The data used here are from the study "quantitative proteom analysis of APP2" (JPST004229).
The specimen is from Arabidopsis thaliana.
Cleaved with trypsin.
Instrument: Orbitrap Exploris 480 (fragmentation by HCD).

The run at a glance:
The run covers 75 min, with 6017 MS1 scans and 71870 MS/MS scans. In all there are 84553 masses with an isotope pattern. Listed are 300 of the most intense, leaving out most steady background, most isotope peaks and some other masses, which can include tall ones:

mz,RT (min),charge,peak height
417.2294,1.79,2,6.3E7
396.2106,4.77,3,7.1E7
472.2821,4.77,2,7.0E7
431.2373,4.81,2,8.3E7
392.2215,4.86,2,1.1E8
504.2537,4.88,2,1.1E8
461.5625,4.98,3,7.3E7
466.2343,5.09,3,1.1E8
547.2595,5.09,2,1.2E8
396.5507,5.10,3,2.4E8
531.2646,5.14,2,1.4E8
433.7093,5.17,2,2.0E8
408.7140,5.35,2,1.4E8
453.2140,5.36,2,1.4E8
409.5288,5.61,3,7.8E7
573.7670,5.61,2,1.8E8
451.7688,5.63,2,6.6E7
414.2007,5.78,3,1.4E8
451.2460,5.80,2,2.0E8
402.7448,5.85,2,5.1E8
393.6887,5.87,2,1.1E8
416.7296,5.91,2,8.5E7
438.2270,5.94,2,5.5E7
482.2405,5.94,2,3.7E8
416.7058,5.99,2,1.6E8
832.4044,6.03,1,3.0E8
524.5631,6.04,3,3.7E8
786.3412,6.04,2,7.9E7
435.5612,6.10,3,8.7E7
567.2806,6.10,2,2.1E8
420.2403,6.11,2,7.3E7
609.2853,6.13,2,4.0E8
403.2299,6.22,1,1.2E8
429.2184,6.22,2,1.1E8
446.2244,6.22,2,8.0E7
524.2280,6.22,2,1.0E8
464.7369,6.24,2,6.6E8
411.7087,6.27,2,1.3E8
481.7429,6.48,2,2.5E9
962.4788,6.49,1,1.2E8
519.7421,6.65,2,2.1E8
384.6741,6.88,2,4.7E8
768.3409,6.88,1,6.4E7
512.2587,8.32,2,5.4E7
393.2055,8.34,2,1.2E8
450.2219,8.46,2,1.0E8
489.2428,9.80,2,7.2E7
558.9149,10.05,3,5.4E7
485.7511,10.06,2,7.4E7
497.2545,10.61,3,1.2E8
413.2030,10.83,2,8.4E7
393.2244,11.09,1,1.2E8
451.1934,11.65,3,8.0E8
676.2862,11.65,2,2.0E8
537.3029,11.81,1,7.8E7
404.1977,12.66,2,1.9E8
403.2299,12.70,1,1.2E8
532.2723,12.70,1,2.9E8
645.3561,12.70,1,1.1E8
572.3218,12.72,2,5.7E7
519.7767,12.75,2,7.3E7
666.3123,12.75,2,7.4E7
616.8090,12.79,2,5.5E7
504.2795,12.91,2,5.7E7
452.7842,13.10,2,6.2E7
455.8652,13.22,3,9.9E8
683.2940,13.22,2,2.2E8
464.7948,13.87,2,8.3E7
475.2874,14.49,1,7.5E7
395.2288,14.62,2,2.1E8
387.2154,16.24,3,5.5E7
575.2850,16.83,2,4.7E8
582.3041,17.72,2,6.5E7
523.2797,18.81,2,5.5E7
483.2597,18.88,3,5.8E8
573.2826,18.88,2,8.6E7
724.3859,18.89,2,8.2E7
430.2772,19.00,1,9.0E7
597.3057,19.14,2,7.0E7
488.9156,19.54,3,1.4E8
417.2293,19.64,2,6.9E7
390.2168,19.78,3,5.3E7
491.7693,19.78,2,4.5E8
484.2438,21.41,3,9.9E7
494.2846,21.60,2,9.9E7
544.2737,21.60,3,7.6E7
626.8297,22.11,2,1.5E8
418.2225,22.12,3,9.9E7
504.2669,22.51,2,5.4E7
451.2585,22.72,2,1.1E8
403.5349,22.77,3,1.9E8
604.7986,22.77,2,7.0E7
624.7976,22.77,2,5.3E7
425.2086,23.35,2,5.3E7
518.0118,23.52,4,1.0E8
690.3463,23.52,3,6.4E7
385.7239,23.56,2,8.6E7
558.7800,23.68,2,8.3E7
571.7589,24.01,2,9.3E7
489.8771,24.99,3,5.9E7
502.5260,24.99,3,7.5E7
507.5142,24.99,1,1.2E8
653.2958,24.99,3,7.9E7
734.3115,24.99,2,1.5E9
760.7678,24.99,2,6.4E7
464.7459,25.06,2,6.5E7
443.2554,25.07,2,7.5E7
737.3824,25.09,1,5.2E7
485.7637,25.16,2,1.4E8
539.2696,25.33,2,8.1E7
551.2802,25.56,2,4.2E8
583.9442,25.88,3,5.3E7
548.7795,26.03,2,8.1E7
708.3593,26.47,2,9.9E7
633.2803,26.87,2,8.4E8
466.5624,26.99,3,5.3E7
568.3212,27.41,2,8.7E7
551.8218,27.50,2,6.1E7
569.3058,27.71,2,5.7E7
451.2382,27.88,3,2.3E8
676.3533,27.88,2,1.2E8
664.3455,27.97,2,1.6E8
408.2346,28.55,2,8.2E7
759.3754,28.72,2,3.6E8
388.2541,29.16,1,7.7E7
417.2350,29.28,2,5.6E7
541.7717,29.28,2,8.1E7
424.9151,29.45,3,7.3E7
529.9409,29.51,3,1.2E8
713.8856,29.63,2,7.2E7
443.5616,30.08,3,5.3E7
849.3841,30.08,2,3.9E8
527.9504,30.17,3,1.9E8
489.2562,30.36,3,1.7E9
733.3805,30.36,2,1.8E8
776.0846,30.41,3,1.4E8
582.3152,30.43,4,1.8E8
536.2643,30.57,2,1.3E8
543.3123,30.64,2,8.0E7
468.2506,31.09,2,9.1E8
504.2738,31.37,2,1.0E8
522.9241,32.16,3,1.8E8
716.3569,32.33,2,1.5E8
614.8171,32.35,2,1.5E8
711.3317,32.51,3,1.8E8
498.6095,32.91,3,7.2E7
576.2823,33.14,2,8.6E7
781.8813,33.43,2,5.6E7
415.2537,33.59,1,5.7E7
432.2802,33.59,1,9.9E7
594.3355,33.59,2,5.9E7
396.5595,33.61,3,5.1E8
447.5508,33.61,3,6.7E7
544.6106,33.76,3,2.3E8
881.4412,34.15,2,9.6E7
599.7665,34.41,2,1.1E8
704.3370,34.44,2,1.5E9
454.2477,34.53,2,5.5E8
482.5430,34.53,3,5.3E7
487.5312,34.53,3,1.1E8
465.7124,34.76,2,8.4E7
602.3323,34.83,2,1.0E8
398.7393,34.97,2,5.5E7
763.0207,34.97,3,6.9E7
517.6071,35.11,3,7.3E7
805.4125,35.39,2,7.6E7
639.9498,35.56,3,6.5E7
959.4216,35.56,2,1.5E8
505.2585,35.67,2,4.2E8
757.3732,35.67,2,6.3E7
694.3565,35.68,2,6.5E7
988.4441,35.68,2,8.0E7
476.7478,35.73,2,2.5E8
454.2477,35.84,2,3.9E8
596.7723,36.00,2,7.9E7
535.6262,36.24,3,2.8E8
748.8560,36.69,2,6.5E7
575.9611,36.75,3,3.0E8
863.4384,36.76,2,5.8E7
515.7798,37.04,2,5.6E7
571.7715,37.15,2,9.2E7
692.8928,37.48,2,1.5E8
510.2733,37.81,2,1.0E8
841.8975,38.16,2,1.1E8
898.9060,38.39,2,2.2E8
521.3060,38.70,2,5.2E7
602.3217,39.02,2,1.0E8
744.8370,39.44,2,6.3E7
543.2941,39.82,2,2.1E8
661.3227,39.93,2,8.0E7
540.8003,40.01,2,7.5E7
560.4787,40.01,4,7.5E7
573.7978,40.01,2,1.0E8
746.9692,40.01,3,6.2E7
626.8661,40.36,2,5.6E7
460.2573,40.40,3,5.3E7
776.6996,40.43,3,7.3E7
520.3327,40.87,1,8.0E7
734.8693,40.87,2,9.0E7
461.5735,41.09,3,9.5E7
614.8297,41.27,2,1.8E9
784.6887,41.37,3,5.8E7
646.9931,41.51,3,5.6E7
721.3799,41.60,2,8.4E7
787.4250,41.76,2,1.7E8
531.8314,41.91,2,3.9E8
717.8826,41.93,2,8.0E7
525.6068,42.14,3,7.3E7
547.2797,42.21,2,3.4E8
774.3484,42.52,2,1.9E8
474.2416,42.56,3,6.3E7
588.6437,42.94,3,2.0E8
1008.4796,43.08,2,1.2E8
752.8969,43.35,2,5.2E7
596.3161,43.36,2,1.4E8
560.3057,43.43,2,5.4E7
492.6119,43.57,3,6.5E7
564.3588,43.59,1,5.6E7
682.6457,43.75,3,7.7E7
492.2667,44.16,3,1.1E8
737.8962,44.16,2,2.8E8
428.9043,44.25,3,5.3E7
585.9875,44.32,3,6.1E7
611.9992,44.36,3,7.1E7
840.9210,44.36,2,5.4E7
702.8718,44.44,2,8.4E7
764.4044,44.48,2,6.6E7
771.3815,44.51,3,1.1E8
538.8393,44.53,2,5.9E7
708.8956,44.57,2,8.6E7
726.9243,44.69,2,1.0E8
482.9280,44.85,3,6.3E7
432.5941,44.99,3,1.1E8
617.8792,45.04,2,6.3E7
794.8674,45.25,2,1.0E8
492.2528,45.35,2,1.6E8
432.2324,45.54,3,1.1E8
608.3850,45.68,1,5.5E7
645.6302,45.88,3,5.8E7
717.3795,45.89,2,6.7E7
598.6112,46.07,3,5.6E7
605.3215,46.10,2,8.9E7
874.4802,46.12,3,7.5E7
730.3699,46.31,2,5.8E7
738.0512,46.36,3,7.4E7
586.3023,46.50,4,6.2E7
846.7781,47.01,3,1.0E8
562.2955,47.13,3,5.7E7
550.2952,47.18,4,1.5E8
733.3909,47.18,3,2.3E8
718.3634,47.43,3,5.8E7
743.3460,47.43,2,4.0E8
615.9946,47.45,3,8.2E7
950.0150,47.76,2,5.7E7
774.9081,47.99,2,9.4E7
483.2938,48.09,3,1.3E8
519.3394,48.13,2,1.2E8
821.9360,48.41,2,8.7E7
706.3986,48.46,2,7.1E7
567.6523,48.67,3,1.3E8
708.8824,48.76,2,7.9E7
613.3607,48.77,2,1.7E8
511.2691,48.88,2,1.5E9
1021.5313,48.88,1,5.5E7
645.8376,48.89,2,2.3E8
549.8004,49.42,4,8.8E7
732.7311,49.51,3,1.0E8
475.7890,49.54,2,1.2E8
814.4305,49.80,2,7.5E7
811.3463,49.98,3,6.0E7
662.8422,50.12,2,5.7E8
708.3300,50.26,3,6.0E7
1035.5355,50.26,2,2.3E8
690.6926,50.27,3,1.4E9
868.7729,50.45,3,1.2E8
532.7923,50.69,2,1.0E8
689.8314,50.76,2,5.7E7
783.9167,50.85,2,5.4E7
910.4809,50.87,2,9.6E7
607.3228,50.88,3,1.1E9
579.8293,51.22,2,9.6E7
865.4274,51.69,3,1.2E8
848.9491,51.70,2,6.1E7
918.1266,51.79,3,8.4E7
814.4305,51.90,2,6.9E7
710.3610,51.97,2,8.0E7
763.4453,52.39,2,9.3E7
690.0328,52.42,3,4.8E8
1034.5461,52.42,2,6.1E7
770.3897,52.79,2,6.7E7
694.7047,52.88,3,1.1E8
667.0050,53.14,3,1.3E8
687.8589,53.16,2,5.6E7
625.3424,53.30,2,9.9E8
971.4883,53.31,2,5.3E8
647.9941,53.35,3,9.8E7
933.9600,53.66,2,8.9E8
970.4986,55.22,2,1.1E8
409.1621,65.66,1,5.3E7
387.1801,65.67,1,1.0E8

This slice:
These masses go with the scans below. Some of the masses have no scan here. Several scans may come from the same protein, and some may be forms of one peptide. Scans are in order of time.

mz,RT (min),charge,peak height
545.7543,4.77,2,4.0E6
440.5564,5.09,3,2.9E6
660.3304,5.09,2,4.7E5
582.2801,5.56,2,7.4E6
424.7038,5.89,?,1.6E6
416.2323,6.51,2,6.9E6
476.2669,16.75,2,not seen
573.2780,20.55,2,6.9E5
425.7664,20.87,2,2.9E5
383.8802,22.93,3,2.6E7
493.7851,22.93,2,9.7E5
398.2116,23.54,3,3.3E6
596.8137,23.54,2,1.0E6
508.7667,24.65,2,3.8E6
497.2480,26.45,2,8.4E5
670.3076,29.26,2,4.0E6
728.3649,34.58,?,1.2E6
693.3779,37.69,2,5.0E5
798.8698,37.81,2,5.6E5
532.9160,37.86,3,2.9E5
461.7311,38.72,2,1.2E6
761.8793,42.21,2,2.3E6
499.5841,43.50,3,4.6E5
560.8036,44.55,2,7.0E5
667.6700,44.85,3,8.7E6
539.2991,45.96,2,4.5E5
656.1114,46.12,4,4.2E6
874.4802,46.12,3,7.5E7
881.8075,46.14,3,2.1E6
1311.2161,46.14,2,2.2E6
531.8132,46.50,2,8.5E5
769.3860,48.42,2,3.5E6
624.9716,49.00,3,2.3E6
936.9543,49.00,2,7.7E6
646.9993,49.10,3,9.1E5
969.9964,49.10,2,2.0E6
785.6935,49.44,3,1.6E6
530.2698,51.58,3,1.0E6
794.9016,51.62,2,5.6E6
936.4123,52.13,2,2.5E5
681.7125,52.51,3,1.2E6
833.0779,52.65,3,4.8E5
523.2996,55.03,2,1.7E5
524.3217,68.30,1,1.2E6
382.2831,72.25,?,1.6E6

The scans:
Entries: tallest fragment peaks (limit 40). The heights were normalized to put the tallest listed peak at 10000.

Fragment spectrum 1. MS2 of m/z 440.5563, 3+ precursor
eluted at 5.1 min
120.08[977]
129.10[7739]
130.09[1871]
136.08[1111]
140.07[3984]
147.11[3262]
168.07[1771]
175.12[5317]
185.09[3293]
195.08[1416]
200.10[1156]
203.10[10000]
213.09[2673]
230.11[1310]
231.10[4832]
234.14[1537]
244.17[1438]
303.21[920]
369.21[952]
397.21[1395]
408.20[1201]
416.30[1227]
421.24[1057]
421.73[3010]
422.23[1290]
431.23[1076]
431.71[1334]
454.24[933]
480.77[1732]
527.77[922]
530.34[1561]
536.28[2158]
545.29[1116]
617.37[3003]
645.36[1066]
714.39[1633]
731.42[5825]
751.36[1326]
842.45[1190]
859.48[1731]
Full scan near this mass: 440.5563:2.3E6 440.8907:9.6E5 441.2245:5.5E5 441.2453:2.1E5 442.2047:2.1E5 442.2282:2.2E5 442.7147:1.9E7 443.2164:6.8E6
Fragment annotation: 175.12 is y1 +R, 303.21 is y2 +K, 416.30 is y3 +L, 530.34 is y4 +N, 617.37 is y5 +S, 731.42 is y6 +N, 859.48 is y7 +Q, 480.77 is y8^2 +T, 545.29 is y9^2 +E, 231.10 is b2 +TE, 714.39 is y6-NH3, 842.45 is y7-NH3, 421.24 is y7-H2O^2, 421.73 is y7-NH3^2, 536.28 is y9-H2O^2, 213.09 is b2-H2O, 203.10 is a2, 230.11 is internal TQ
Best match: TEETQNSNLKR, 99%

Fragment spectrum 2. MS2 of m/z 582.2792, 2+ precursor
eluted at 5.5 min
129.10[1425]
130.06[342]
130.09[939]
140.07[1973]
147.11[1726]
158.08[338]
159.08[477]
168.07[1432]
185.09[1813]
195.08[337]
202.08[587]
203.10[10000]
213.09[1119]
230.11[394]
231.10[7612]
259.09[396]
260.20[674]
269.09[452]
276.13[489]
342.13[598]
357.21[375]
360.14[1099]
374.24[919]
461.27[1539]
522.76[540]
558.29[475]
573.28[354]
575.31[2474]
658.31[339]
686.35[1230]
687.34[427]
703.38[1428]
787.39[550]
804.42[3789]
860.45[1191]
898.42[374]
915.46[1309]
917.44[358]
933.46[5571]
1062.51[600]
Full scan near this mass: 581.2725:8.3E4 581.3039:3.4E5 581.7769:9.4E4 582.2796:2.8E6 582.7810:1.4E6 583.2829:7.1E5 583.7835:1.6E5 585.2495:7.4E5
Against scan 1, the neutral mass is about 156.10 Da lighter. The peaks in common include scan 1's b2. Moved by the same mass: that scan's y2 to 147.11 (y1 here), y3 to 260.20 (y2 here), y4 to 374.24 (y3 here), y5 to 461.27 (y4 here), y6 to 575.31 (y5 here).
Fragment annotation: 147.11 is y1 +K, 260.20 is y2 +L, 374.24 is y3 +N, 461.27 is y4 +S, 575.31 is y5 +N, 703.38 is y6 +Q, 804.42 is y7 +T, 933.46 is y8 +E, 1062.51 is y9 +E, 231.10 is b2 +TE, 360.14 is b3 +E, 129.10 is y1-H2O, 130.09 is y1-NH3, 357.21 is y3-NH3, 558.29 is y5-NH3, 686.35 is y6-NH3, 787.39 is y7-NH3, 915.46 is y8-H2O, 213.09 is b2-H2O, 342.13 is b3-H2O, 203.10 is a2, 573.28 is parent-H2O^2, 202.08 is internal NS, 230.11 is internal TQ, 259.09 is internal EE
Best match: TEETQNSNLK, 99%

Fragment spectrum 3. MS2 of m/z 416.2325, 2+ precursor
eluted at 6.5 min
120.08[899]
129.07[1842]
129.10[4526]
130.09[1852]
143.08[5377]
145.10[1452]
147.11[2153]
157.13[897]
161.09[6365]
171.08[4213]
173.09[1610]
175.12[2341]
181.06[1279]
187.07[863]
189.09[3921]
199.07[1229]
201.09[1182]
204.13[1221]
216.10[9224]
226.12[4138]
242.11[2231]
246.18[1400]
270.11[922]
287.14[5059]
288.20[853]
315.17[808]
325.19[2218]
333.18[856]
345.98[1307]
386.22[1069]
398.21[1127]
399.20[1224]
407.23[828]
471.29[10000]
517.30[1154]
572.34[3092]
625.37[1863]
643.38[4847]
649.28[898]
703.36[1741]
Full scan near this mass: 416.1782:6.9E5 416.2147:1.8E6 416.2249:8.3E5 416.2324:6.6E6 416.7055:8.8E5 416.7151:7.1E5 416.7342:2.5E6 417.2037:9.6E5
Fragment annotation: 147.11 is y1 +K, 246.18 is y2 +V, 471.29 is y4 +PQ, 572.34 is y5 +T, 643.38 is y6 +A, 189.09 is b2 +ST, 129.10 is y1-H2O, 130.09 is y1-NH3, 625.37 is y6-H2O, 171.08 is b2-H2O, 242.11 is b3-H2O, 161.09 is a2, 407.23 is parent-H2O^2, 145.10 is internal TA-CO, 173.09 is internal TA, 226.12 is internal PQ, 325.19 is internal PQV
Best match: STATPQVK, 99%

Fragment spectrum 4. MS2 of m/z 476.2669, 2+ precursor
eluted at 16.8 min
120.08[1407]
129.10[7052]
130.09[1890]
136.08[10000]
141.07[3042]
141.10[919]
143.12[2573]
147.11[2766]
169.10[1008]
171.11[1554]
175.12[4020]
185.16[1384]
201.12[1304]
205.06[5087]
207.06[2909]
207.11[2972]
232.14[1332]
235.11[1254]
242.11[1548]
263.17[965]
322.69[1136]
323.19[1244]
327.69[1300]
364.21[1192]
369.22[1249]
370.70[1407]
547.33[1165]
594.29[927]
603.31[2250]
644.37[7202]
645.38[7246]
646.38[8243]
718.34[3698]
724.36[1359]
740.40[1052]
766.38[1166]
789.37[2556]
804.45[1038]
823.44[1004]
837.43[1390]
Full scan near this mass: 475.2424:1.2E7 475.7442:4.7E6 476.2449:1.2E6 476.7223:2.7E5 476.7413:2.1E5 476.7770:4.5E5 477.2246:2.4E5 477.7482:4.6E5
Fragment annotation: 175.12 is y1 +R, 724.36 is y6, 823.44 is y7 +V, 120.08 is imm. F
Best match: KVDVFTSR, 90%

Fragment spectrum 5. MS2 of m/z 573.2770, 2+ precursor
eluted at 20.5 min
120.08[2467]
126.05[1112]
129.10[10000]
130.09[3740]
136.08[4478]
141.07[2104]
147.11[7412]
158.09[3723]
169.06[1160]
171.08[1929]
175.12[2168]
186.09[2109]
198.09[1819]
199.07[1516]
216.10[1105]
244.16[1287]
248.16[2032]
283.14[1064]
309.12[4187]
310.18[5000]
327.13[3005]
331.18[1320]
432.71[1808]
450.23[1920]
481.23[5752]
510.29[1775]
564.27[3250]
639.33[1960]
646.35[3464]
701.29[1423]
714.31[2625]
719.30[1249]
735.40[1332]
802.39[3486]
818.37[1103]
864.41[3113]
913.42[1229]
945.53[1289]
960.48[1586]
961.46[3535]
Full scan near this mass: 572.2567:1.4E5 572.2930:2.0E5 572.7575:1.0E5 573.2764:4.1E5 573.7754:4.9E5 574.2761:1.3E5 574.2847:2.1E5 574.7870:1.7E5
Fragment annotation: 147.11 is y1 +K, 310.18 is y2 +Y, 510.29 is y4 +TV, 639.33 is y5 +E, 802.39 is y6 +Y, 216.10 is b2 +QS, 129.10 is y1-H2O, 130.09 is y1-NH3, 913.42 is y7-NH3, 198.09 is b2-H2O, 199.07 is b2-NH3, 327.13 is b3-NH3, 719.30 is b6-H2O, 818.37 is b7-H2O, 564.27 is parent-H2O^2, 136.08 is imm. Y
Best match: QSQYETVYK, 99%

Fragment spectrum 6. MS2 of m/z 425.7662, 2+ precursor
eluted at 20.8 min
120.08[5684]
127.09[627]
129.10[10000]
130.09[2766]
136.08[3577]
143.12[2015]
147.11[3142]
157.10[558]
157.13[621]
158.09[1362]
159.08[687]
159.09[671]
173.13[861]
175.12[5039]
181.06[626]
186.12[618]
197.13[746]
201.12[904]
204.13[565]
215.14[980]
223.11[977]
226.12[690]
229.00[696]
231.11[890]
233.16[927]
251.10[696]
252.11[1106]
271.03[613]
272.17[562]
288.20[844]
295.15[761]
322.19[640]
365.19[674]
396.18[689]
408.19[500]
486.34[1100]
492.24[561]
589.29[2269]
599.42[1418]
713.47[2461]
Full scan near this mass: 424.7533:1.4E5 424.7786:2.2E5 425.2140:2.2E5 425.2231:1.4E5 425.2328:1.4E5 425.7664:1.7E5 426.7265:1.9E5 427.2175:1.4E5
Fragment annotation: 175.12 is y1 +R, 288.20 is y2 +I, 486.34 is y4 +VV, 599.42 is y5 +I, 713.47 is y6 +N, 252.11 is b2 +HN, 365.19 is b3 +I, 158.09 is y1-NH3
Best match: HNIVVIR, 99%

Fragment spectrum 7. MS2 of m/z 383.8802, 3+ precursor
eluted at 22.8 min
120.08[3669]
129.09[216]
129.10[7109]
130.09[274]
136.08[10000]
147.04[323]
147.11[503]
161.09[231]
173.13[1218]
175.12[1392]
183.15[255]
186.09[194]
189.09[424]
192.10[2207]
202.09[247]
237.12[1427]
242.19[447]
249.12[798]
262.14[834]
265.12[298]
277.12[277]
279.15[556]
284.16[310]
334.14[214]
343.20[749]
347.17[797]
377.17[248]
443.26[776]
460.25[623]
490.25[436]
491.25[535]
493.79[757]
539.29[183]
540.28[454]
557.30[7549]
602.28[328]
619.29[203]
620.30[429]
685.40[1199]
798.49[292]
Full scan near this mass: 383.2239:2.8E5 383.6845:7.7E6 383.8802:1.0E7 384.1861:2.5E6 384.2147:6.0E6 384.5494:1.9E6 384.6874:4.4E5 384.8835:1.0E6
Fragment annotation: 175.12 is y1 +R, 347.17 is y3 +GD, 460.25 is y4 +L, 557.30 is y5 +P, 279.15 is y5^2, 685.40 is y6 +K, 343.20 is y6^2, 798.49 is y7 +I, 443.26 is y8^2 +S, 493.79 is y9^2 +T, 265.12 is b2 +YT, 539.29 is y5-H2O, 540.28 is y5-NH3, 334.14 is b3-H2O, 237.12 is a2, 161.09 is internal TS-CO, 189.09 is internal TS, 242.19 is internal IK, 136.08 is imm. Y
Best match: YTSIKPLGDR, 99%

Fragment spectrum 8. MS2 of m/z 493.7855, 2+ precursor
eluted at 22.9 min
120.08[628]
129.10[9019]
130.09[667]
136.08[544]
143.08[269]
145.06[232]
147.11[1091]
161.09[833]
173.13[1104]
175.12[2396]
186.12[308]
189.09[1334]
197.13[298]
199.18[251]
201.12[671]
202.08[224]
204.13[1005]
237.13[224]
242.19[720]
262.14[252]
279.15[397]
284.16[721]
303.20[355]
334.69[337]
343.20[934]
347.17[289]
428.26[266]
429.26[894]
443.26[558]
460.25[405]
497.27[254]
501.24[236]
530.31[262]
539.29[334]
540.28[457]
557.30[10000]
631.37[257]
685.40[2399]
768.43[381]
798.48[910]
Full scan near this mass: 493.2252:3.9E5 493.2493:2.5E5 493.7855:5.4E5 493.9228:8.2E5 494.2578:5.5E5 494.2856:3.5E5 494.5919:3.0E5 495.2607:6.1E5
Relative to scan 7, this peptide measures about 163.06 Da lighter. The two peak together, so the shorter may have broken off the longer in the ion source. The peaks in common include scan 7's y3, y4, y5, y5^2, y6, y6^2, y7 and y8^2.
Fragment annotation: 175.12 is y1 +R, 347.17 is y3 +GD, 460.25 is y4 +L, 557.30 is y5 +P, 279.15 is y5^2, 685.40 is y6 +K, 343.20 is y6^2, 798.48 is y7 +I, 443.26 is y8^2 +S, 189.09 is b2 +TS, 539.29 is y5-H2O, 540.28 is y5-NH3, 334.69 is y6-NH3^2, 284.16 is b3-H2O, 161.09 is a2, 173.13 is internal SI-CO, 201.12 is internal SI, 242.19 is internal IK
Best match: TSIKPLGDR, 99%

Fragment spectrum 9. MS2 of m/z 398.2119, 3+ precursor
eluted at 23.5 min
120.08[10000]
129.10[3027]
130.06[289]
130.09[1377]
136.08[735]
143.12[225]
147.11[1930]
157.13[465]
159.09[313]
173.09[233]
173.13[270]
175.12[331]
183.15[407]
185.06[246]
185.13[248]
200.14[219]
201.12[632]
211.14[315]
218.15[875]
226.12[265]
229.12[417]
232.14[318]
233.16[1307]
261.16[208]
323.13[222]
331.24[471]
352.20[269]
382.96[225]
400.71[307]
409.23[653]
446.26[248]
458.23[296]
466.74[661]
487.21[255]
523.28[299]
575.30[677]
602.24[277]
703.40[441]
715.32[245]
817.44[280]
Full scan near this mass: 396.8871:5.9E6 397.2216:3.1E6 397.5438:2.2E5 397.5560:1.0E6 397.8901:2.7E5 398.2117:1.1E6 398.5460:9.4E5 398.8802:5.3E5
Fragment annotation: 147.11 is y1 +K, 218.15 is y2 +A, 331.24 is y3 +I, 446.26 is y4 +D, 575.30 is y5 +E, 703.40 is y6 +K, 352.20 is y6^2, 817.44 is y7 +N, 409.23 is y7^2, 466.74 is y8^2 +D, 523.28 is y9^2 +L, 261.16 is b2 +FL, 129.10 is y1-H2O, 130.09 is y1-NH3, 200.14 is y2-H2O, 201.12 is y2-NH3, 400.71 is y7-NH3^2, 458.23 is y8-NH3^2, 233.16 is a2, 157.13 is internal IA-CO, 185.13 is internal IA, 229.12 is internal LD, 487.21 is internal DNKE, 120.08 is imm. F
Best match: FLDNKEDIAK, 99%

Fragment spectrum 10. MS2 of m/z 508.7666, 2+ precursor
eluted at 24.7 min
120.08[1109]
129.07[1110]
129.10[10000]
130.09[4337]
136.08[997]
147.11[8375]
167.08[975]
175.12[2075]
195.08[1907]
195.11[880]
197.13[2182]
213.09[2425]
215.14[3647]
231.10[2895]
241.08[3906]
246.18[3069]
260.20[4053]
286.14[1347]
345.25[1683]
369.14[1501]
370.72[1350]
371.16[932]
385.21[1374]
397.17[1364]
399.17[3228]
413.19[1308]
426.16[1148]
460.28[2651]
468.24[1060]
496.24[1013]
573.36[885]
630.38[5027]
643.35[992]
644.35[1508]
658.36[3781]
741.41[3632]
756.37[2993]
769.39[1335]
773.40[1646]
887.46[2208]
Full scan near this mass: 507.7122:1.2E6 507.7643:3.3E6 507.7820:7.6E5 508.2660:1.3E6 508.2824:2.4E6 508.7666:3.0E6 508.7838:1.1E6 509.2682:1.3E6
Fragment annotation: 147.11 is y1 +K, 246.18 is y2 +V, 345.25 is y3 +V, 460.28 is y4 +D, 573.36 is y5 +L, 630.38 is y6 +G, 129.10 is y1-H2O, 130.09 is y1-NH3, 741.41 is y7-NH3, 370.72 is y7-H2O^2, 241.08 is b2-H2O, 369.14 is b3-H2O, 426.16 is b4-H2O, 231.10 is a2, 286.14 is internal GLD, 385.21 is internal GLDV
Best match: EEQGLDVVK, 99%

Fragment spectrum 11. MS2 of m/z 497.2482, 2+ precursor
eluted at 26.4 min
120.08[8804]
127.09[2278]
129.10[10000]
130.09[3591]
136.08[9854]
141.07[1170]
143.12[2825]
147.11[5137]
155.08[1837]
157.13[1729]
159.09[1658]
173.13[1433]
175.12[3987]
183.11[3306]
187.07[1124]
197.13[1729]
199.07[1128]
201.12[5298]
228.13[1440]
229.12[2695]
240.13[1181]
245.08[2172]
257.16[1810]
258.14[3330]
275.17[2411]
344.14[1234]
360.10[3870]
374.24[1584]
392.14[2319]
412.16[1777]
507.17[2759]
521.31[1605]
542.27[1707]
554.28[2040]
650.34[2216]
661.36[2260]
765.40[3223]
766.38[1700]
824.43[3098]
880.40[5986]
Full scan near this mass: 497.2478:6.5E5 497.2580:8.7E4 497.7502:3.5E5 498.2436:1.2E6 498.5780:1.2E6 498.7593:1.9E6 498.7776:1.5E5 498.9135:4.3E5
Fragment annotation: 147.11 is y1 +K, 275.17 is y2 +Q, 374.24 is y3 +V, 521.31 is y4 +F, 650.34 is y5 +E, 880.40 is y7 +DD, 229.12 is b2 +LD, 344.14 is b3 +D, 129.10 is y1-H2O, 130.09 is y1-NH3, 257.16 is y2-H2O, 258.14 is y2-NH3, 201.12 is a2, 360.10 is internal DDE, 392.14 is internal DEF, 507.17 is internal DDEF, 120.08 is imm. F
Best match: LDDEFVQK, 99%

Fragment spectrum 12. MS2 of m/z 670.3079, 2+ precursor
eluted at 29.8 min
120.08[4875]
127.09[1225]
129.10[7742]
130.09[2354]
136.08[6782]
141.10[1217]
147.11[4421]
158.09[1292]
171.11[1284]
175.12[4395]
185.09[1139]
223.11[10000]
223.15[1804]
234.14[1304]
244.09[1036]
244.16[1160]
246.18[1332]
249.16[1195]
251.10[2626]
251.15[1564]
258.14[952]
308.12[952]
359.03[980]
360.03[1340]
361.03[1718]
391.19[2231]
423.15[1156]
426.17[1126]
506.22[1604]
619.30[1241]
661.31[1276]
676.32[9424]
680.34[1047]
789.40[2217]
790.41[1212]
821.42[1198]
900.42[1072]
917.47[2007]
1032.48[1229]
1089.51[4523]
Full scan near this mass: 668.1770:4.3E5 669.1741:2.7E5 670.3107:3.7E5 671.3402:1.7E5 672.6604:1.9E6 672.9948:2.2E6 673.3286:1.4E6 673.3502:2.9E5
Fragment annotation: 175.12 is y1 +R, 391.19 is y3 +SE, 506.22 is y4 +D, 619.30 is y5 +I, 676.32 is y6 +G, 789.40 is y7 +I, 917.47 is y8 +Q, 1032.48 is y9 +D, 1089.51 is y10 +G, 251.10 is b2 +SY, 308.12 is b3 +G, 423.15 is b4 +D, 158.09 is y1-NH3, 223.11 is a2, 661.31 is parent-H2O^2, 171.11 is internal IG, 244.09 is internal DQ, 136.08 is imm. Y
Best match: SYGDQIGIDSER, 99%

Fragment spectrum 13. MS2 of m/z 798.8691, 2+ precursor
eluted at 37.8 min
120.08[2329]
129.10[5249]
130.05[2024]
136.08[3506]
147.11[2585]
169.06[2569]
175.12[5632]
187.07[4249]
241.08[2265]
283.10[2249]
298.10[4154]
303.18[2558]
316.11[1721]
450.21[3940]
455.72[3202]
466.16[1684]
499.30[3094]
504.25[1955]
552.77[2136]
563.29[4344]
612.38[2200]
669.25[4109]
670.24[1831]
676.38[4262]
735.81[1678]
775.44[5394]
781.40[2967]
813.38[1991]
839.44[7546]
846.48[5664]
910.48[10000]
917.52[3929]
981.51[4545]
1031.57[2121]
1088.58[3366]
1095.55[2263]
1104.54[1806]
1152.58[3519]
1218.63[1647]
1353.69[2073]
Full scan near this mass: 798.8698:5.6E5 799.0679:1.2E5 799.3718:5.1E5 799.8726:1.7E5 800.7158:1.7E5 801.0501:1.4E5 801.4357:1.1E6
Fragment annotation: 175.12 is y1 +R, 303.18 is y2 +Q, 450.21 is y3 +M(+15.99), 563.29 is y4 +L, 676.38 is y5 +I, 839.44 is y6 +Y, 910.48 is y7 +A, 981.51 is y8 +A, 1095.55 is y9 +N, 1152.58 is y10 +G, 187.07 is b2 +EG, 316.11 is b3 +E, 499.30 is y4-CH4SO, 775.44 is y6-CH4SO, 846.48 is y7-CH4SO, 917.52 is y8-CH4SO, 1088.58 is y10-CH4SO, 169.06 is b2-H2O, 298.10 is b3-H2O, 669.25 is b7-H2O, 136.08 is imm. Y
Best match: EGEEGNAAYILM(+15.99)QR, 99%

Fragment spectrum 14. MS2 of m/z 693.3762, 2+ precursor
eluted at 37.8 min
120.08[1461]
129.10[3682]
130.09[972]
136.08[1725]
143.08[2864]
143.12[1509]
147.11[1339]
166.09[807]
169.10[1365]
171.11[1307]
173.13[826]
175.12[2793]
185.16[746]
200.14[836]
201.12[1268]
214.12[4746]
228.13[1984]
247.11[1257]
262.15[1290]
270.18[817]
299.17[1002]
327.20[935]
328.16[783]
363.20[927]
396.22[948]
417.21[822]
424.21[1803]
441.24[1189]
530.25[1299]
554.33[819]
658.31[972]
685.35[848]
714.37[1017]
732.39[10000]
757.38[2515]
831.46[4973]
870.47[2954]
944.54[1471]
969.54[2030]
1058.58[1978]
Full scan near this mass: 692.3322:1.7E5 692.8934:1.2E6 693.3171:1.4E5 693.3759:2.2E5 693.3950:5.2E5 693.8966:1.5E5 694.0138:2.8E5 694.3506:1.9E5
Fragment annotation: 175.12 is y1 +R, 530.25 is y4 +PEE, 658.31 is y5 +Q, 757.38 is y6 +V, 870.47 is y7 +I, 969.54 is y8 +V, 171.11 is b2 +AV, 270.18 is b3 +V, 417.21 is b4 +M(+15.99), 143.12 is a2
Best match: AVVM(+15.99)VIVQPEER, 99%
Probable co-eluting peptide: AAALNIVPTSTGAAK (2+), giving 143.08 is b2, 147.11 is y1, 214.12 is b3, 327.20 is b4, 441.24 is b5, 554.33 is b6, 732.39 is y8, 831.46 is y9, 944.54 is y10, 1058.58 is y11

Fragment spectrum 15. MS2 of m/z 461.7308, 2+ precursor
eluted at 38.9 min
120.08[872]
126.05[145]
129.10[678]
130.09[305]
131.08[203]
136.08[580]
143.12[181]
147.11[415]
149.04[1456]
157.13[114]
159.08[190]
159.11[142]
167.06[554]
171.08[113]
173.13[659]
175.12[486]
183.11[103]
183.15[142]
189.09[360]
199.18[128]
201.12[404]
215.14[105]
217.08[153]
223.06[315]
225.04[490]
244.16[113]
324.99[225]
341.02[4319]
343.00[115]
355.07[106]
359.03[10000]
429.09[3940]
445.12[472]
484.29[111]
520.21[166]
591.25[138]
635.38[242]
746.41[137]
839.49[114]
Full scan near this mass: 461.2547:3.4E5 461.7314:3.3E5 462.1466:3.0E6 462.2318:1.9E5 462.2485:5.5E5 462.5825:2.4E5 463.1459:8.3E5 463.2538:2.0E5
Fragment annotation: 159.08 is b2 +AS, 520.21 is b5 +DVM(+15.99), 591.25 is b6 +A, 201.12 is y2-H2O, 131.08 is a2
Best match: ASDVM(+15.99)AILS, 90%

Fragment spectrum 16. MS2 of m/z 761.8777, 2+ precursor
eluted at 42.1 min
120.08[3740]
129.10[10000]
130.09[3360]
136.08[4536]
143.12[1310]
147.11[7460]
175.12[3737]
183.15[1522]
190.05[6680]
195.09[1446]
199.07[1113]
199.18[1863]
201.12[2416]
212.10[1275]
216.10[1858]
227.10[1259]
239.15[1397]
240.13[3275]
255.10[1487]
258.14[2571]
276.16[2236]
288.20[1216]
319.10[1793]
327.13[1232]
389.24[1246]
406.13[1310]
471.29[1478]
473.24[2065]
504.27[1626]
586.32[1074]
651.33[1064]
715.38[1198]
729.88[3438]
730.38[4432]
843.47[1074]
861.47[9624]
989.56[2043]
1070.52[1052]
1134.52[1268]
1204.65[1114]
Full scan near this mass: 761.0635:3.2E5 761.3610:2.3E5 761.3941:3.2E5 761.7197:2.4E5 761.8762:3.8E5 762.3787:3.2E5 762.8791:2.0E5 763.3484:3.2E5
Fragment annotation: 147.11 is y1 +K, 276.16 is y2 +E, 389.24 is y3 +L, 504.27 is y4 +D, 651.33 is y5 +F, 861.47 is y7 +PI, 989.56 is y8 +K, 1204.65 is y10 +SQ, 190.05 is b1 +(+42.01)-M(+15.99), 319.10 is b2 +E, 406.13 is b3 +S, 1134.52 is b9, 129.10 is y1-H2O, 130.09 is y1-NH3, 258.14 is y2-H2O, 843.47 is y7-H2O, 255.10 is b2-CH4SO, 729.88 is parent-CH4SO^2, 216.10 is internal SQ, 473.24 is internal PIFD, 586.32 is internal PIFDL, 120.08 is imm. F, 730.38 is parent-CH4SO^2+i
Best match: (+42.01)-M(+15.99)ESQKPIFDLEK, 99%

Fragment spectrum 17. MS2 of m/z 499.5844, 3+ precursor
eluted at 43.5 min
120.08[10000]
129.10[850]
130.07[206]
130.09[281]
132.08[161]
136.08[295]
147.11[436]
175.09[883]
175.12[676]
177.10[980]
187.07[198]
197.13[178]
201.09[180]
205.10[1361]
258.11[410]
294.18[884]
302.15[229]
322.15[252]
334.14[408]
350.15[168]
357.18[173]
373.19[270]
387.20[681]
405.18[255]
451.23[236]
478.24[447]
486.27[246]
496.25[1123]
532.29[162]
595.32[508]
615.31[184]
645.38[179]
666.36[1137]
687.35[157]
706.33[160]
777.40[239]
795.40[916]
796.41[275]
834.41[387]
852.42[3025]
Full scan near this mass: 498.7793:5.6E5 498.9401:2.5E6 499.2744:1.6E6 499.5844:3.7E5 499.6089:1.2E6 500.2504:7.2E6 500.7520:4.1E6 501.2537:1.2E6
Fragment annotation: 175.12 is y1 +R, 451.23 is y3 +FE, 532.29 is y4-H2O, 120.08 is imm. F
Best match: EISKDWSTVFER, 60%

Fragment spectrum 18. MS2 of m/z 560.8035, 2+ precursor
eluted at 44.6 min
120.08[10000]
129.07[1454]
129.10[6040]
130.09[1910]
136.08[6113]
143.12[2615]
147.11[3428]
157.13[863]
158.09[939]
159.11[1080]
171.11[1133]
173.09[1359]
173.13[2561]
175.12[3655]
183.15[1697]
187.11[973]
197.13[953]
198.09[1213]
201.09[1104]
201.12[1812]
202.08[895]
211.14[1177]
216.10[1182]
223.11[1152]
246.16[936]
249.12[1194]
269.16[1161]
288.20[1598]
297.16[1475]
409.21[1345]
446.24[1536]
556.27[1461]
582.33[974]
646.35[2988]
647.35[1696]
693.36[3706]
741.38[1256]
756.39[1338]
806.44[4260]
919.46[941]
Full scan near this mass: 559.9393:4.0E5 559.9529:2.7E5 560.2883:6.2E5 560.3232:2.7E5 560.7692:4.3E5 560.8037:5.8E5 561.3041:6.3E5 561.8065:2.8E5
Fragment annotation: 175.12 is y1 +R, 288.20 is y2 +I, 693.36 is y5 +FEE, 806.44 is y6 +I, 129.07 is b2 +GA, 216.10 is b3 +S, 158.09 is y1-NH3, 198.09 is b3-H2O, 297.16 is b4-H2O, 120.08 is imm. F
Best match: GASVIFEEIR, 99%
Probable co-eluting peptide: NSYSIFFDK (2+), giving 147.11 is y1, 202.08 is b2, 409.21 is y3, 556.27 is y4, 756.39 is y6, 919.46 is y7

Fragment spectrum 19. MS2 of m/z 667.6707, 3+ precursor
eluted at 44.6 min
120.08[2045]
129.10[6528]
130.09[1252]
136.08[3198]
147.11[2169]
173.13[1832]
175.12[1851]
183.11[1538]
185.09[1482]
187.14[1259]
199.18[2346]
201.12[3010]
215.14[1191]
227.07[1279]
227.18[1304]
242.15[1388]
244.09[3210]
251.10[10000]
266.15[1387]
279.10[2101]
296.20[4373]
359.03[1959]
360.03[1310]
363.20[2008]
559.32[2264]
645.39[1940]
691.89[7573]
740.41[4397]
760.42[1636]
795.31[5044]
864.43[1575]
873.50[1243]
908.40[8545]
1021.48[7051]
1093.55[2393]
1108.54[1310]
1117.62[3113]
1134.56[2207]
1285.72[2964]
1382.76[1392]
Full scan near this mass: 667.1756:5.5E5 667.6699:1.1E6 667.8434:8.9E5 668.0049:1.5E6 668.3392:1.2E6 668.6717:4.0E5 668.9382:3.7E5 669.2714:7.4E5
Fragment annotation: 147.11 is y1 +K, 645.39 is y6, 760.42 is y7 +D, 873.50 is y8 +I, 1117.62 is y10 +PF, 559.32 is y10^2, 1285.72 is y12 +PA, 1382.76 is y13 +P, 691.89 is y13^2, 740.41 is y14^2 +P, 279.10 is b2 +DY, 129.10 is y1-H2O, 130.09 is y1-NH3, 251.10 is a2, 244.09 is internal QD, 266.15 is internal PPA, 363.20 is internal PPPA, 120.08 is imm. F, 136.08 is imm. Y
Best match: DYQDPPPAPFIDGAELKK, 99%

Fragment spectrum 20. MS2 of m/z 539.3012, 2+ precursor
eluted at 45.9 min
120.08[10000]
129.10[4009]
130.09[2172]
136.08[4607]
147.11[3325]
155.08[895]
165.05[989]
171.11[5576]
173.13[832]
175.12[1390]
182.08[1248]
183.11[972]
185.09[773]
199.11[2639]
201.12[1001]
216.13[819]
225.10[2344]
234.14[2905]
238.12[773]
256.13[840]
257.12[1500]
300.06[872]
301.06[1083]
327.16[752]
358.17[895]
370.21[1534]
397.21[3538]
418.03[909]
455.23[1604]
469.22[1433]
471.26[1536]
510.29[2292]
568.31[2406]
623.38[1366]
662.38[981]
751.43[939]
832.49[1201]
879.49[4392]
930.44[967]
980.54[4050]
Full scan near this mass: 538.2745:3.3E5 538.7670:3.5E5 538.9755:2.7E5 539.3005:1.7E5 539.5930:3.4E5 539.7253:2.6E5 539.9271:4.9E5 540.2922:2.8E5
Fragment annotation: 147.11 is y1 +K, 234.14 is y2 +S, 397.21 is y3 +Y, 510.29 is y4 +I, 623.38 is y5 +I, 751.43 is y6 +Q, 879.49 is y8 +GA, 980.54 is y9 +T, 199.11 is b2 +PT, 256.13 is b3 +G, 327.16 is b4 +A, 455.23 is b5 +Q, 568.31 is b6 +I, 129.10 is y1-H2O, 130.09 is y1-NH3, 216.13 is y2-H2O, 238.12 is b3-H2O, 171.11 is a2, 257.12 is internal GAQ, 358.17 is internal TGAQ, 370.21 is internal GAQI, 136.08 is imm. Y
Best match: PTGAQIIYSK, 99%

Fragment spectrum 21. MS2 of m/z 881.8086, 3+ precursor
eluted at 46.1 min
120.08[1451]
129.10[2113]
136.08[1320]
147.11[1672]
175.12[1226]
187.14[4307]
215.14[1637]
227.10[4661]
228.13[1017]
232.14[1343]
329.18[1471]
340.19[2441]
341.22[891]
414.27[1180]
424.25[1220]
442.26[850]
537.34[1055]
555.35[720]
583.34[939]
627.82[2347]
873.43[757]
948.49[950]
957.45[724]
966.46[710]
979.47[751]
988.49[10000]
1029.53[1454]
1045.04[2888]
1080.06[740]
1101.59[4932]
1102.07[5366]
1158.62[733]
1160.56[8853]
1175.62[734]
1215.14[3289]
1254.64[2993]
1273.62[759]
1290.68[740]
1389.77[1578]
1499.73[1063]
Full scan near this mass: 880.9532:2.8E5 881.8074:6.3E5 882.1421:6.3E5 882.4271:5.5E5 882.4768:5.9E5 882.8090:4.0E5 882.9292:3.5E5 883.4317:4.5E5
Fragment annotation: nothing assigned
Best match: not identified

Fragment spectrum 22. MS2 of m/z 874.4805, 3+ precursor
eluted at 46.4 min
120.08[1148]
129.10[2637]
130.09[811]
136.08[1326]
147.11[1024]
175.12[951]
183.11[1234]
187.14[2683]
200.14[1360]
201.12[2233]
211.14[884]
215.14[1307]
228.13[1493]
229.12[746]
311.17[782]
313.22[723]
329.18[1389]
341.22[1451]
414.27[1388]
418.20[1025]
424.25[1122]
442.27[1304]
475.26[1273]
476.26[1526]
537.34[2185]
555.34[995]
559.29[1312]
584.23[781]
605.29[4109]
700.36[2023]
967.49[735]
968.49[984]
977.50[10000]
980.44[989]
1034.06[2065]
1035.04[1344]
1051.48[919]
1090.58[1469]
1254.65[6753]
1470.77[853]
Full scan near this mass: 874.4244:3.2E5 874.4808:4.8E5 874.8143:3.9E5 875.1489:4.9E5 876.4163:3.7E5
Fragment annotation: 175.12 is y1 +R, 418.20 is y4 +GEG, 1254.65 is y13, 977.50 is y20^2, 1034.06 is y21^2 +L, 1090.58 is y22^2 +L, 215.14 is b2 +TL, 329.18 is b4 +GG, 442.27 is b5 +I, 555.34 is b6 +L, 968.49 is y20-H2O^2, 311.17 is b4-H2O, 424.25 is b5-H2O, 537.34 is b6-H2O, 187.14 is a2, 414.27 is a5, 201.12 is internal EV-CO, 211.14 is internal LP, 228.13 is internal LGG, 229.12 is internal EV, 341.22 is internal LGGI
Best match: TLGGILLPSTAQSKPQGGEVVAVGEGR, 90%

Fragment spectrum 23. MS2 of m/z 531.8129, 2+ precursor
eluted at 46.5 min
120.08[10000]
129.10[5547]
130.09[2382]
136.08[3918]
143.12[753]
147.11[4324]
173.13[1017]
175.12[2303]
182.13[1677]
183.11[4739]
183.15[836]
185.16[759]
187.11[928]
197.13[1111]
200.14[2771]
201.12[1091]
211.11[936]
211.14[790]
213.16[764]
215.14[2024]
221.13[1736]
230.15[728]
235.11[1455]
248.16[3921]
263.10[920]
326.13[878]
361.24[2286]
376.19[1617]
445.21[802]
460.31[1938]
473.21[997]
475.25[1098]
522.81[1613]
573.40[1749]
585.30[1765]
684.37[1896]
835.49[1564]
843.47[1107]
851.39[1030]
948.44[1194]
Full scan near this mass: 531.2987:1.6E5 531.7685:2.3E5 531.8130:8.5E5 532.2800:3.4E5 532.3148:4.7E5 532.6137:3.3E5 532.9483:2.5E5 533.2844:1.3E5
Fragment annotation: 147.11 is y1 +K, 248.16 is y2 +T, 361.24 is y3 +I, 460.31 is y4 +V, 573.40 is y5 +L, 835.49 is y7 +DF, 129.10 is y1-H2O, 130.09 is y1-NH3, 230.15 is y2-H2O, 211.11 is b2-NH3, 326.13 is b3-NH3, 585.30 is b5-H2O, 684.37 is b6-H2O, 200.14 is a2, 522.81 is parent-H2O^2, 185.16 is internal LV-CO, 197.13 is internal IT-H2O, 213.16 is internal LV, 215.14 is internal IT, 235.11 is internal DF-CO, 263.10 is internal DF, 376.19 is internal DFL, 475.25 is internal VDFL, 120.08 is imm. F
Best match: QVDFLVITK, 99%

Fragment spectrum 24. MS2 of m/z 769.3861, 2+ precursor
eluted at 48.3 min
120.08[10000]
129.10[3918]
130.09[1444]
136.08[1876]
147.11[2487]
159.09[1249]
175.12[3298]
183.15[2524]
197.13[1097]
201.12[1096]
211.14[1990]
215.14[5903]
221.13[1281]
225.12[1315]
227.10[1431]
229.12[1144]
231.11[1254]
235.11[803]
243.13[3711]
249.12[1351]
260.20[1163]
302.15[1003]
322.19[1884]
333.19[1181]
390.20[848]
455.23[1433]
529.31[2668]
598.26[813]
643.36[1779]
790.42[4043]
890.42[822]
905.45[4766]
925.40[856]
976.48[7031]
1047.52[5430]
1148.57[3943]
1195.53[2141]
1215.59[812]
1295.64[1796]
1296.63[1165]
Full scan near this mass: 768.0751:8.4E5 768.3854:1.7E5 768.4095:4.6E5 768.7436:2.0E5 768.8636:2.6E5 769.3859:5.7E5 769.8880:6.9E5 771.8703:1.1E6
Fragment annotation: 175.12 is y1 +R, 333.19 is y3 +SA, 529.31 is y5 +PV, 643.36 is y6 +N, 790.42 is y7 +F, 905.45 is y8 +D, 976.48 is y9 +A, 1047.52 is y10 +A, 1148.57 is y11 +T, 1295.64 is y12 +F, 243.13 is b2 +EL, 390.20 is b3 +F, 225.12 is b2-H2O, 215.14 is a2, 197.13 is internal PV, 221.13 is internal FT-CO, 231.11 is internal FT-H2O, 249.12 is internal FT, 120.08 is imm. F
Best match: ELFTAADFNPVSAR, 99%

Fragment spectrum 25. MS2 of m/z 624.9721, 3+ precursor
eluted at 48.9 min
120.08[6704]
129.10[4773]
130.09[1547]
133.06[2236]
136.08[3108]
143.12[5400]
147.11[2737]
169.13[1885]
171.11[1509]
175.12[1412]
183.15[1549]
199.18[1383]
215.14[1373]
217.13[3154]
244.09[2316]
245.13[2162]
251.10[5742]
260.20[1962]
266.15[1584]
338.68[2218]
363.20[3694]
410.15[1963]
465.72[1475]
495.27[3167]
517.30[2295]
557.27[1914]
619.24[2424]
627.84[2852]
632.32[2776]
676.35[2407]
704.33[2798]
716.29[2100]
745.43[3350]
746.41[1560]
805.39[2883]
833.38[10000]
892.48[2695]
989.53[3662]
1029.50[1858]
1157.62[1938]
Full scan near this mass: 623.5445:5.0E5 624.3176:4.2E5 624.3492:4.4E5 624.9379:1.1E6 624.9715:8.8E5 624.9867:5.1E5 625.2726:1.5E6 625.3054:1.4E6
Relative to scan 19, the neutral mass is about 128.10 Da lighter. Shared peaks include that scan's y1. Moved by the same mass, divided by the ion's charge: scan 19's y6 to 517.30 (y5 here), y7 to 632.32 (y6 here), y10 to 989.53 (y9 here), y10^2 to 495.27 (y9^2 here), y12 to 1157.62 (y11 here).
Fragment annotation: 147.11 is y1 +K, 260.20 is y2 +L, 517.30 is y5 +GAE, 632.32 is y6 +D, 892.48 is y8 +FI, 989.53 is y9 +P, 495.27 is y9^2, 1157.62 is y11 +PA, 627.84 is y12^2 +P, 619.24 is b5, 716.29 is b6 +P, 129.10 is y1-H2O, 130.09 is y1-NH3, 251.10 is a2, 217.13 is internal PF-CO, 244.09 is internal QD, 245.13 is internal PF, 266.15 is internal PPA, 363.20 is internal PPPA, 120.08 is imm. F, 136.08 is imm. Y
Best match: DYQDPPPAPFIDGAELK, 98%

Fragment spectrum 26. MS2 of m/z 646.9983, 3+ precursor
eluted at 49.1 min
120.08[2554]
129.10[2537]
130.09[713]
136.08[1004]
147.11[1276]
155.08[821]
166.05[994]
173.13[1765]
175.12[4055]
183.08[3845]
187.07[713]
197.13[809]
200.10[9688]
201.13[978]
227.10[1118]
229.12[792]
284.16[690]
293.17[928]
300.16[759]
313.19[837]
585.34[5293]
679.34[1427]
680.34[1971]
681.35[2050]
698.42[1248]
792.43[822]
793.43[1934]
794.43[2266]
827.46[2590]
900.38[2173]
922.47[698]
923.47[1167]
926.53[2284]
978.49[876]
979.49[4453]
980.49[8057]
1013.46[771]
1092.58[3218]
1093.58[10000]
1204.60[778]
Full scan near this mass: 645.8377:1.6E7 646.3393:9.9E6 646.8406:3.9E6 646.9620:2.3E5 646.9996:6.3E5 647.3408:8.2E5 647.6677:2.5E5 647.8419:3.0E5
Fragment annotation: 175.12 is y1 +R, 585.34 is y5, 293.17 is y5^2, 698.42 is y6 +L, 827.46 is y7 +E, 926.53 is y8 +V, 197.13 is b2 +PV, 284.16 is b3 +S, 900.38 is b8, 1013.46 is b9 +I
Best match: PVSPEM(+15.99)QDIVELPEIAR, 98%

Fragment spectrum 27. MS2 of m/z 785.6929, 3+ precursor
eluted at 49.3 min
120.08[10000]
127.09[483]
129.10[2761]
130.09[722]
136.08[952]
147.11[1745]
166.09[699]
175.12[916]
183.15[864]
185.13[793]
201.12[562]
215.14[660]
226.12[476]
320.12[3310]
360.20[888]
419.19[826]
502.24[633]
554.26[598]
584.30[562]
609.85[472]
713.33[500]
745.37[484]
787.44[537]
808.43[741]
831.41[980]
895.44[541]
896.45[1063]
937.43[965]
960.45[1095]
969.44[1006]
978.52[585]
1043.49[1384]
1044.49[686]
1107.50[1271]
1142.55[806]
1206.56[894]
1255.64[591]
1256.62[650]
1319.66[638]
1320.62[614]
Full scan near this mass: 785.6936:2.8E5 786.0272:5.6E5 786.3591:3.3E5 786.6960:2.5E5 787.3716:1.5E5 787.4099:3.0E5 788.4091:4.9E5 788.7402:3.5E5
Fragment annotation: 147.11 is y1 +K, 1107.50 is y9, 554.26 is y9^2, 1206.56 is y10 +V, 1319.66 is y11 +L, 895.44 is y17^2, 320.12 is b3 +DGF, 419.19 is b4 +V, 129.10 is y1-H2O, 130.09 is y1-NH3, 960.45 is y18-NH3^2, 201.12 is internal SL, 120.08 is imm. F
Best match: DGFVM(+15.99)GEGAGVLVM(+31.99)ESLEHAMK, 25%; DGFVM(+15.99)GEGAGVLVMESLEHAM(+31.99)K, 10%
The doubt is over which residue is modified.

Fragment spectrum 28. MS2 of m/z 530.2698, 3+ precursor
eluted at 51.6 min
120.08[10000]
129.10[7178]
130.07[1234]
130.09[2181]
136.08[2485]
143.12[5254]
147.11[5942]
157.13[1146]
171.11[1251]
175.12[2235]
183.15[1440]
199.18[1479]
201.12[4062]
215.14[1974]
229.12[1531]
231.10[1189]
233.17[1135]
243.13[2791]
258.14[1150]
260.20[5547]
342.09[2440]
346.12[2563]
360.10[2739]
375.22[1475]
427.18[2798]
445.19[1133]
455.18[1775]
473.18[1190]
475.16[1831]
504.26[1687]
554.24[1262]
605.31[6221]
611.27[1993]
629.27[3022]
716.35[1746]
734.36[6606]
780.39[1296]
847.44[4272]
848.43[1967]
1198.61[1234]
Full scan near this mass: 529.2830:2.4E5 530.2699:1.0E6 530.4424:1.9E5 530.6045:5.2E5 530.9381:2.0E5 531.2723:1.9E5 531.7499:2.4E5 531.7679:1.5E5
Fragment annotation: 147.11 is y1 +K, 260.20 is y2 +I, 375.22 is y3 +D, 504.26 is y4 +E, 605.31 is y5 +T, 734.36 is y6 +E, 847.44 is y7 +L, 360.10 is b3 +EDD, 473.18 is b4 +I, 629.27 is b6 +VG, 129.10 is y1-H2O, 130.09 is y1-NH3, 716.35 is y6-H2O, 342.09 is b3-H2O, 455.18 is b4-H2O, 554.24 is b5-H2O, 611.27 is b6-H2O, 445.19 is a4, 143.12 is internal GI-CO, 171.11 is internal GI, 201.12 is internal DI-CO, 215.14 is internal LE-CO, 229.12 is internal DI, 231.10 is internal ET, 243.13 is internal LE, 346.12 is internal TED, 475.16 is internal ETED
Best match: EDDIVGILETEDIK, 99%

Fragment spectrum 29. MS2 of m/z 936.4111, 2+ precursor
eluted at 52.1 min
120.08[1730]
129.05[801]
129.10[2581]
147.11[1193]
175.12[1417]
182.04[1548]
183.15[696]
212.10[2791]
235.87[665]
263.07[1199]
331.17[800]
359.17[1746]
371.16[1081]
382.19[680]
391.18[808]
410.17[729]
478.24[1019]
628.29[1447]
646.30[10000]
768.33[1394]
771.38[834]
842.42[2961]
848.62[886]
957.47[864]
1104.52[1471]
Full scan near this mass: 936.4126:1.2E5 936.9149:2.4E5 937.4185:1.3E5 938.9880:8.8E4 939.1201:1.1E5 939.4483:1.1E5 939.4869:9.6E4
Fragment annotation: 147.11 is y1 +K, 391.18 is y3 +DE, 646.30 is y6 +PGT, 842.42 is y8 +PV, 1104.52 is y10 +FD, 263.07 is b2 +DM(+15.99), 129.10 is y1-H2O, 628.29 is y6-H2O, 212.10 is internal PN, 359.17 is internal PNF, 410.17 is internal FFD, 768.33 is internal PNFFFD, 120.08 is imm. F
Best match: DM(+15.99)PNFFFDPVPGTDEK, 90%

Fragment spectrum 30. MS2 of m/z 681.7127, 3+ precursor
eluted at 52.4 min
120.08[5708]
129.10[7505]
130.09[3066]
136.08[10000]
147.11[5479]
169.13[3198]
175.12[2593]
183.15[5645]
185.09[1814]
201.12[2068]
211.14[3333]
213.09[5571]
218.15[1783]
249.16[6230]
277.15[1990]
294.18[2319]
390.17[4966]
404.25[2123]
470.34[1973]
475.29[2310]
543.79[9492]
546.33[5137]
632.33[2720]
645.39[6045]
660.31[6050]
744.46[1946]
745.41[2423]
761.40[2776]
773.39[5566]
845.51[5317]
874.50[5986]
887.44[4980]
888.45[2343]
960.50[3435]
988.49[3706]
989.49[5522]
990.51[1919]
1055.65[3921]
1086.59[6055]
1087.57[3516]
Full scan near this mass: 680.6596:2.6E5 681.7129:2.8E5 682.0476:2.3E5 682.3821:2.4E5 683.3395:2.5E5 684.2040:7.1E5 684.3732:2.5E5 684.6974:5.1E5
Fragment annotation: 147.11 is y1 +K, 404.25 is y4 +GLS, 475.29 is y5 +A, 546.33 is y6 +A, 645.39 is y7 +V, 744.46 is y8 +V, 845.51 is y9 +T, 1055.65 is y11 +PL, 660.31 is b6, 773.39 is b7 +L, 887.44 is b8 +N, 988.49 is b9 +T, 129.10 is y1-H2O, 130.09 is y1-NH3, 136.08 is imm. Y
Best match: DRPAGYLNTPLTVVAAGLSK, 99%

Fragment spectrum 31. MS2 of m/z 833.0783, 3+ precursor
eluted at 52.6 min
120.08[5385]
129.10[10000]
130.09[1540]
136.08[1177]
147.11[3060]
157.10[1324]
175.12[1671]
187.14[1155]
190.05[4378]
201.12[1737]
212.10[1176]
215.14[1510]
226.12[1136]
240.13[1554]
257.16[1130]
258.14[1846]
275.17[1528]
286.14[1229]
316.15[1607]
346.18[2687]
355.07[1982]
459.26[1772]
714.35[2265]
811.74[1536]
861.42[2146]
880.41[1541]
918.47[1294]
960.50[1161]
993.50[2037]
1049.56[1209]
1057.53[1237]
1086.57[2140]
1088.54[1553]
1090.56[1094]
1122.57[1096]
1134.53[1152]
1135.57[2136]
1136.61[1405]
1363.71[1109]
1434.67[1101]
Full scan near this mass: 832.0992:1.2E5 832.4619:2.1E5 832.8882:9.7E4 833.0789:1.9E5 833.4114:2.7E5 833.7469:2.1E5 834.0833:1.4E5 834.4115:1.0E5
Compared with scan 16, the neutral mass is about 974.47 Da heavier. Recurring here: scan 16's b1, b9 and y1. Shifted by that mass: scan 16's y3 to 1363.71 (y11 here).
Fragment annotation: 147.11 is y1 +K, 275.17 is y2 +Q, 880.41 is y7, 993.50 is y8 +L, 1363.71 is y11 +LEK, 918.47 is y15^2, 190.05 is b1 +(+42.01)-M(+15.99), 1134.53 is b9, 129.10 is y1-H2O, 130.09 is y1-NH3, 257.16 is y2-H2O, 258.14 is y2-NH3, 811.74 is parent-CH4SO^3, 120.08 is imm. F
Best match: (+42.01)-M(+15.99)ESQKPIFDLEKLDDEFVQK, 90%

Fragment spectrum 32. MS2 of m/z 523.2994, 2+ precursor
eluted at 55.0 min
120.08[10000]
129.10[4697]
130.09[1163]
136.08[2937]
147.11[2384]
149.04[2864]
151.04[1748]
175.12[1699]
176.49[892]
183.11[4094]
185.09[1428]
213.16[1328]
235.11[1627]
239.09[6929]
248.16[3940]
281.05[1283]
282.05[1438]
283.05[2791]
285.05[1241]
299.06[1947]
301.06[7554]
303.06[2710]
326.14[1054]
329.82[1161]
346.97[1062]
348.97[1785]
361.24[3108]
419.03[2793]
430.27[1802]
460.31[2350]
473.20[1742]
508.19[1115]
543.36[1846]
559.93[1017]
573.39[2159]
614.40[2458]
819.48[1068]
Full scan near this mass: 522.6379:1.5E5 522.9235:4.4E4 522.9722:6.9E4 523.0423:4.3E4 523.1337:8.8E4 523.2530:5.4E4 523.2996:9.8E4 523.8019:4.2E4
Compared with scan 23, this peptide measures about 17.03 Da lighter. Recurring here: that scan's y1, y2, y3, y4 and y5.
Fragment annotation: 147.11 is y1 +K, 248.16 is y2 +T, 361.24 is y3 +I, 460.31 is y4 +V, 573.39 is y5 +L, 326.14 is b3 +(-17.03)-QVD, 473.20 is b4 +F, 129.10 is y1-H2O, 130.09 is y1-NH3, 183.11 is a2, 120.08 is imm. F
Best match: (-17.03)-QVDFLVITK, 99%

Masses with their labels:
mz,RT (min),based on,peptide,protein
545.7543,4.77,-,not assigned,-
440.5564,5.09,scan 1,TEETQNSNLKR,RRM domain-containing protein (A0A178W0G5)
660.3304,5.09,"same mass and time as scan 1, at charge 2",TEETQNSNLKR,RRM domain-containing protein (A0A178W0G5)
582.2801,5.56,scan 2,TEETQNSNLK,RRM domain-containing protein (A0A178W0G5)
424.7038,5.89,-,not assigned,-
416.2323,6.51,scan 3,STATPQVK,RIQ1
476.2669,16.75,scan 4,KVDVFTSR,GSH2
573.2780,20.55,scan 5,QSQYETVYK,GDPDL3
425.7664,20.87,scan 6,HNIVVIR,GSH2
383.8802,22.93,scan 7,YTSIKPLGDR,CPN20
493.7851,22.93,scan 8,TSIKPLGDR,CPN20
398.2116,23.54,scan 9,FLDNKEDIAK,GSH2
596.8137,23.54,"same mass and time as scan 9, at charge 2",FLDNKEDIAK,GSH2
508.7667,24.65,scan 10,EEQGLDVVK,GDPDL3
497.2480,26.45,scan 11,LDDEFVQK,GSH2
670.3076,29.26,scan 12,SYGDQIGIDSER,GSH2
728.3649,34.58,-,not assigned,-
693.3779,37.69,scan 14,AVVM(+15.99)VIVQPEER,GSH2
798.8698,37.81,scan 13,EGEEGNAAYILM(+15.99)QR,GSH2
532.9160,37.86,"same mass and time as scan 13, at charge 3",EGEEGNAAYILM(+15.99)QR,GSH2
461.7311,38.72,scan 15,ASDVM(+15.99)AILS,CPN20
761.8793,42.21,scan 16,(+42.01)-M(+15.99)ESQKPIFDLEK,GSH2
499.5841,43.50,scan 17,EISKDWSTVFER (uncertain),"At1g16700, if the peptide is right"
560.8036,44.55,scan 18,GASVIFEEIR,PFK7 (or a close relative)
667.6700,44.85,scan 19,DYQDPPPAPFIDGAELKK,PIP2-1
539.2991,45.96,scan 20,PTGAQIIYSK,CPN20
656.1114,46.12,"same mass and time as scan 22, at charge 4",TLGGILLPSTAQSKPQGGEVVAVGEGR,CPN20
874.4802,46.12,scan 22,TLGGILLPSTAQSKPQGGEVVAVGEGR,CPN20
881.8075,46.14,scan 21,not assigned,-
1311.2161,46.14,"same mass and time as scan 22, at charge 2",TLGGILLPSTAQSKPQGGEVVAVGEGR,CPN20
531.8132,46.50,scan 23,QVDFLVITK,GDPDL3
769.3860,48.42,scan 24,ELFTAADFNPVSAR,RRM domain-containing protein (A0A178W0G5)
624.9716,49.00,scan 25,DYQDPPPAPFIDGAELK,PIP2-1
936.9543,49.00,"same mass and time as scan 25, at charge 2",DYQDPPPAPFIDGAELK,PIP2-1
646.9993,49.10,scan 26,PVSPEM(+15.99)QDIVELPEIAR,DM2 domain-containing protein (A0A5S9WY68)
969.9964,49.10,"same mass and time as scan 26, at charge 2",PVSPEM(+15.99)QDIVELPEIAR,DM2 domain-containing protein (A0A5S9WY68)
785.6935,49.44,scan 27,DGFVM(+15.99)GEGAGVLVM(+31.99)ESLEHAMK (only a guess),"KAS1, if the peptide is right"
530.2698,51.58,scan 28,EDDIVGILETEDIK,CPN20
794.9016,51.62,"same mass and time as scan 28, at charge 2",EDDIVGILETEDIK,CPN20
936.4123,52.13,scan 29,DM(+15.99)PNFFFDPVPGTDEK,At5g45510
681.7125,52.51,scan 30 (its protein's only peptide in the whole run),DRPAGYLNTPLTVVAAGLSK,YLMG1-2 (rests on one peptide)
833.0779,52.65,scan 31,(+42.01)-M(+15.99)ESQKPIFDLEKLDDEFVQK,GSH2
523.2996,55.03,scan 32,(-17.03)-QVDFLVITK,GDPDL3
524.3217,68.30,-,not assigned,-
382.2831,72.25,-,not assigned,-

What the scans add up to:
- Scans 1, 2 and 24: 3 peptides of RRM domain-containing protein (AXX17_At2g31980, A0A178W0G5). These scans cover residues 85-95 and 212-225 of its 308 residues.
- Scans 4, 6, 9, 11, 12, 13, 14, 16 and 31: 9 peptides of Glutathione synthetase, chloroplastic (GSH2, P46416). These scans cover residues 62-81, 163-170, 234-245, 271-282, 298-304, 389-398 and 453-466 of its 539 residues.
- Scans 5, 10, 23 and 32: 3 peptides of Glycerophosphodiester phosphodiesterase GDPDL3 (GDPDL3, Q9SZ11). These scans cover residues 357-365, 507-515 and 550-558 of its 759 residues.
- Scans 7, 8, 15, 20, 22 and 28: 6 peptides of 20 kDa chaperonin, chloroplastic (CPN20, O65282). These scans cover residues 59-68, 80-106, 118-127, 145-158 and 245-253 of its 253 residues.
- Scans 19 and 25: 2 peptides of Aquaporin PIP2-1 (PIP2-1, P43286). These scans cover residues 17-34 of its 287 residues.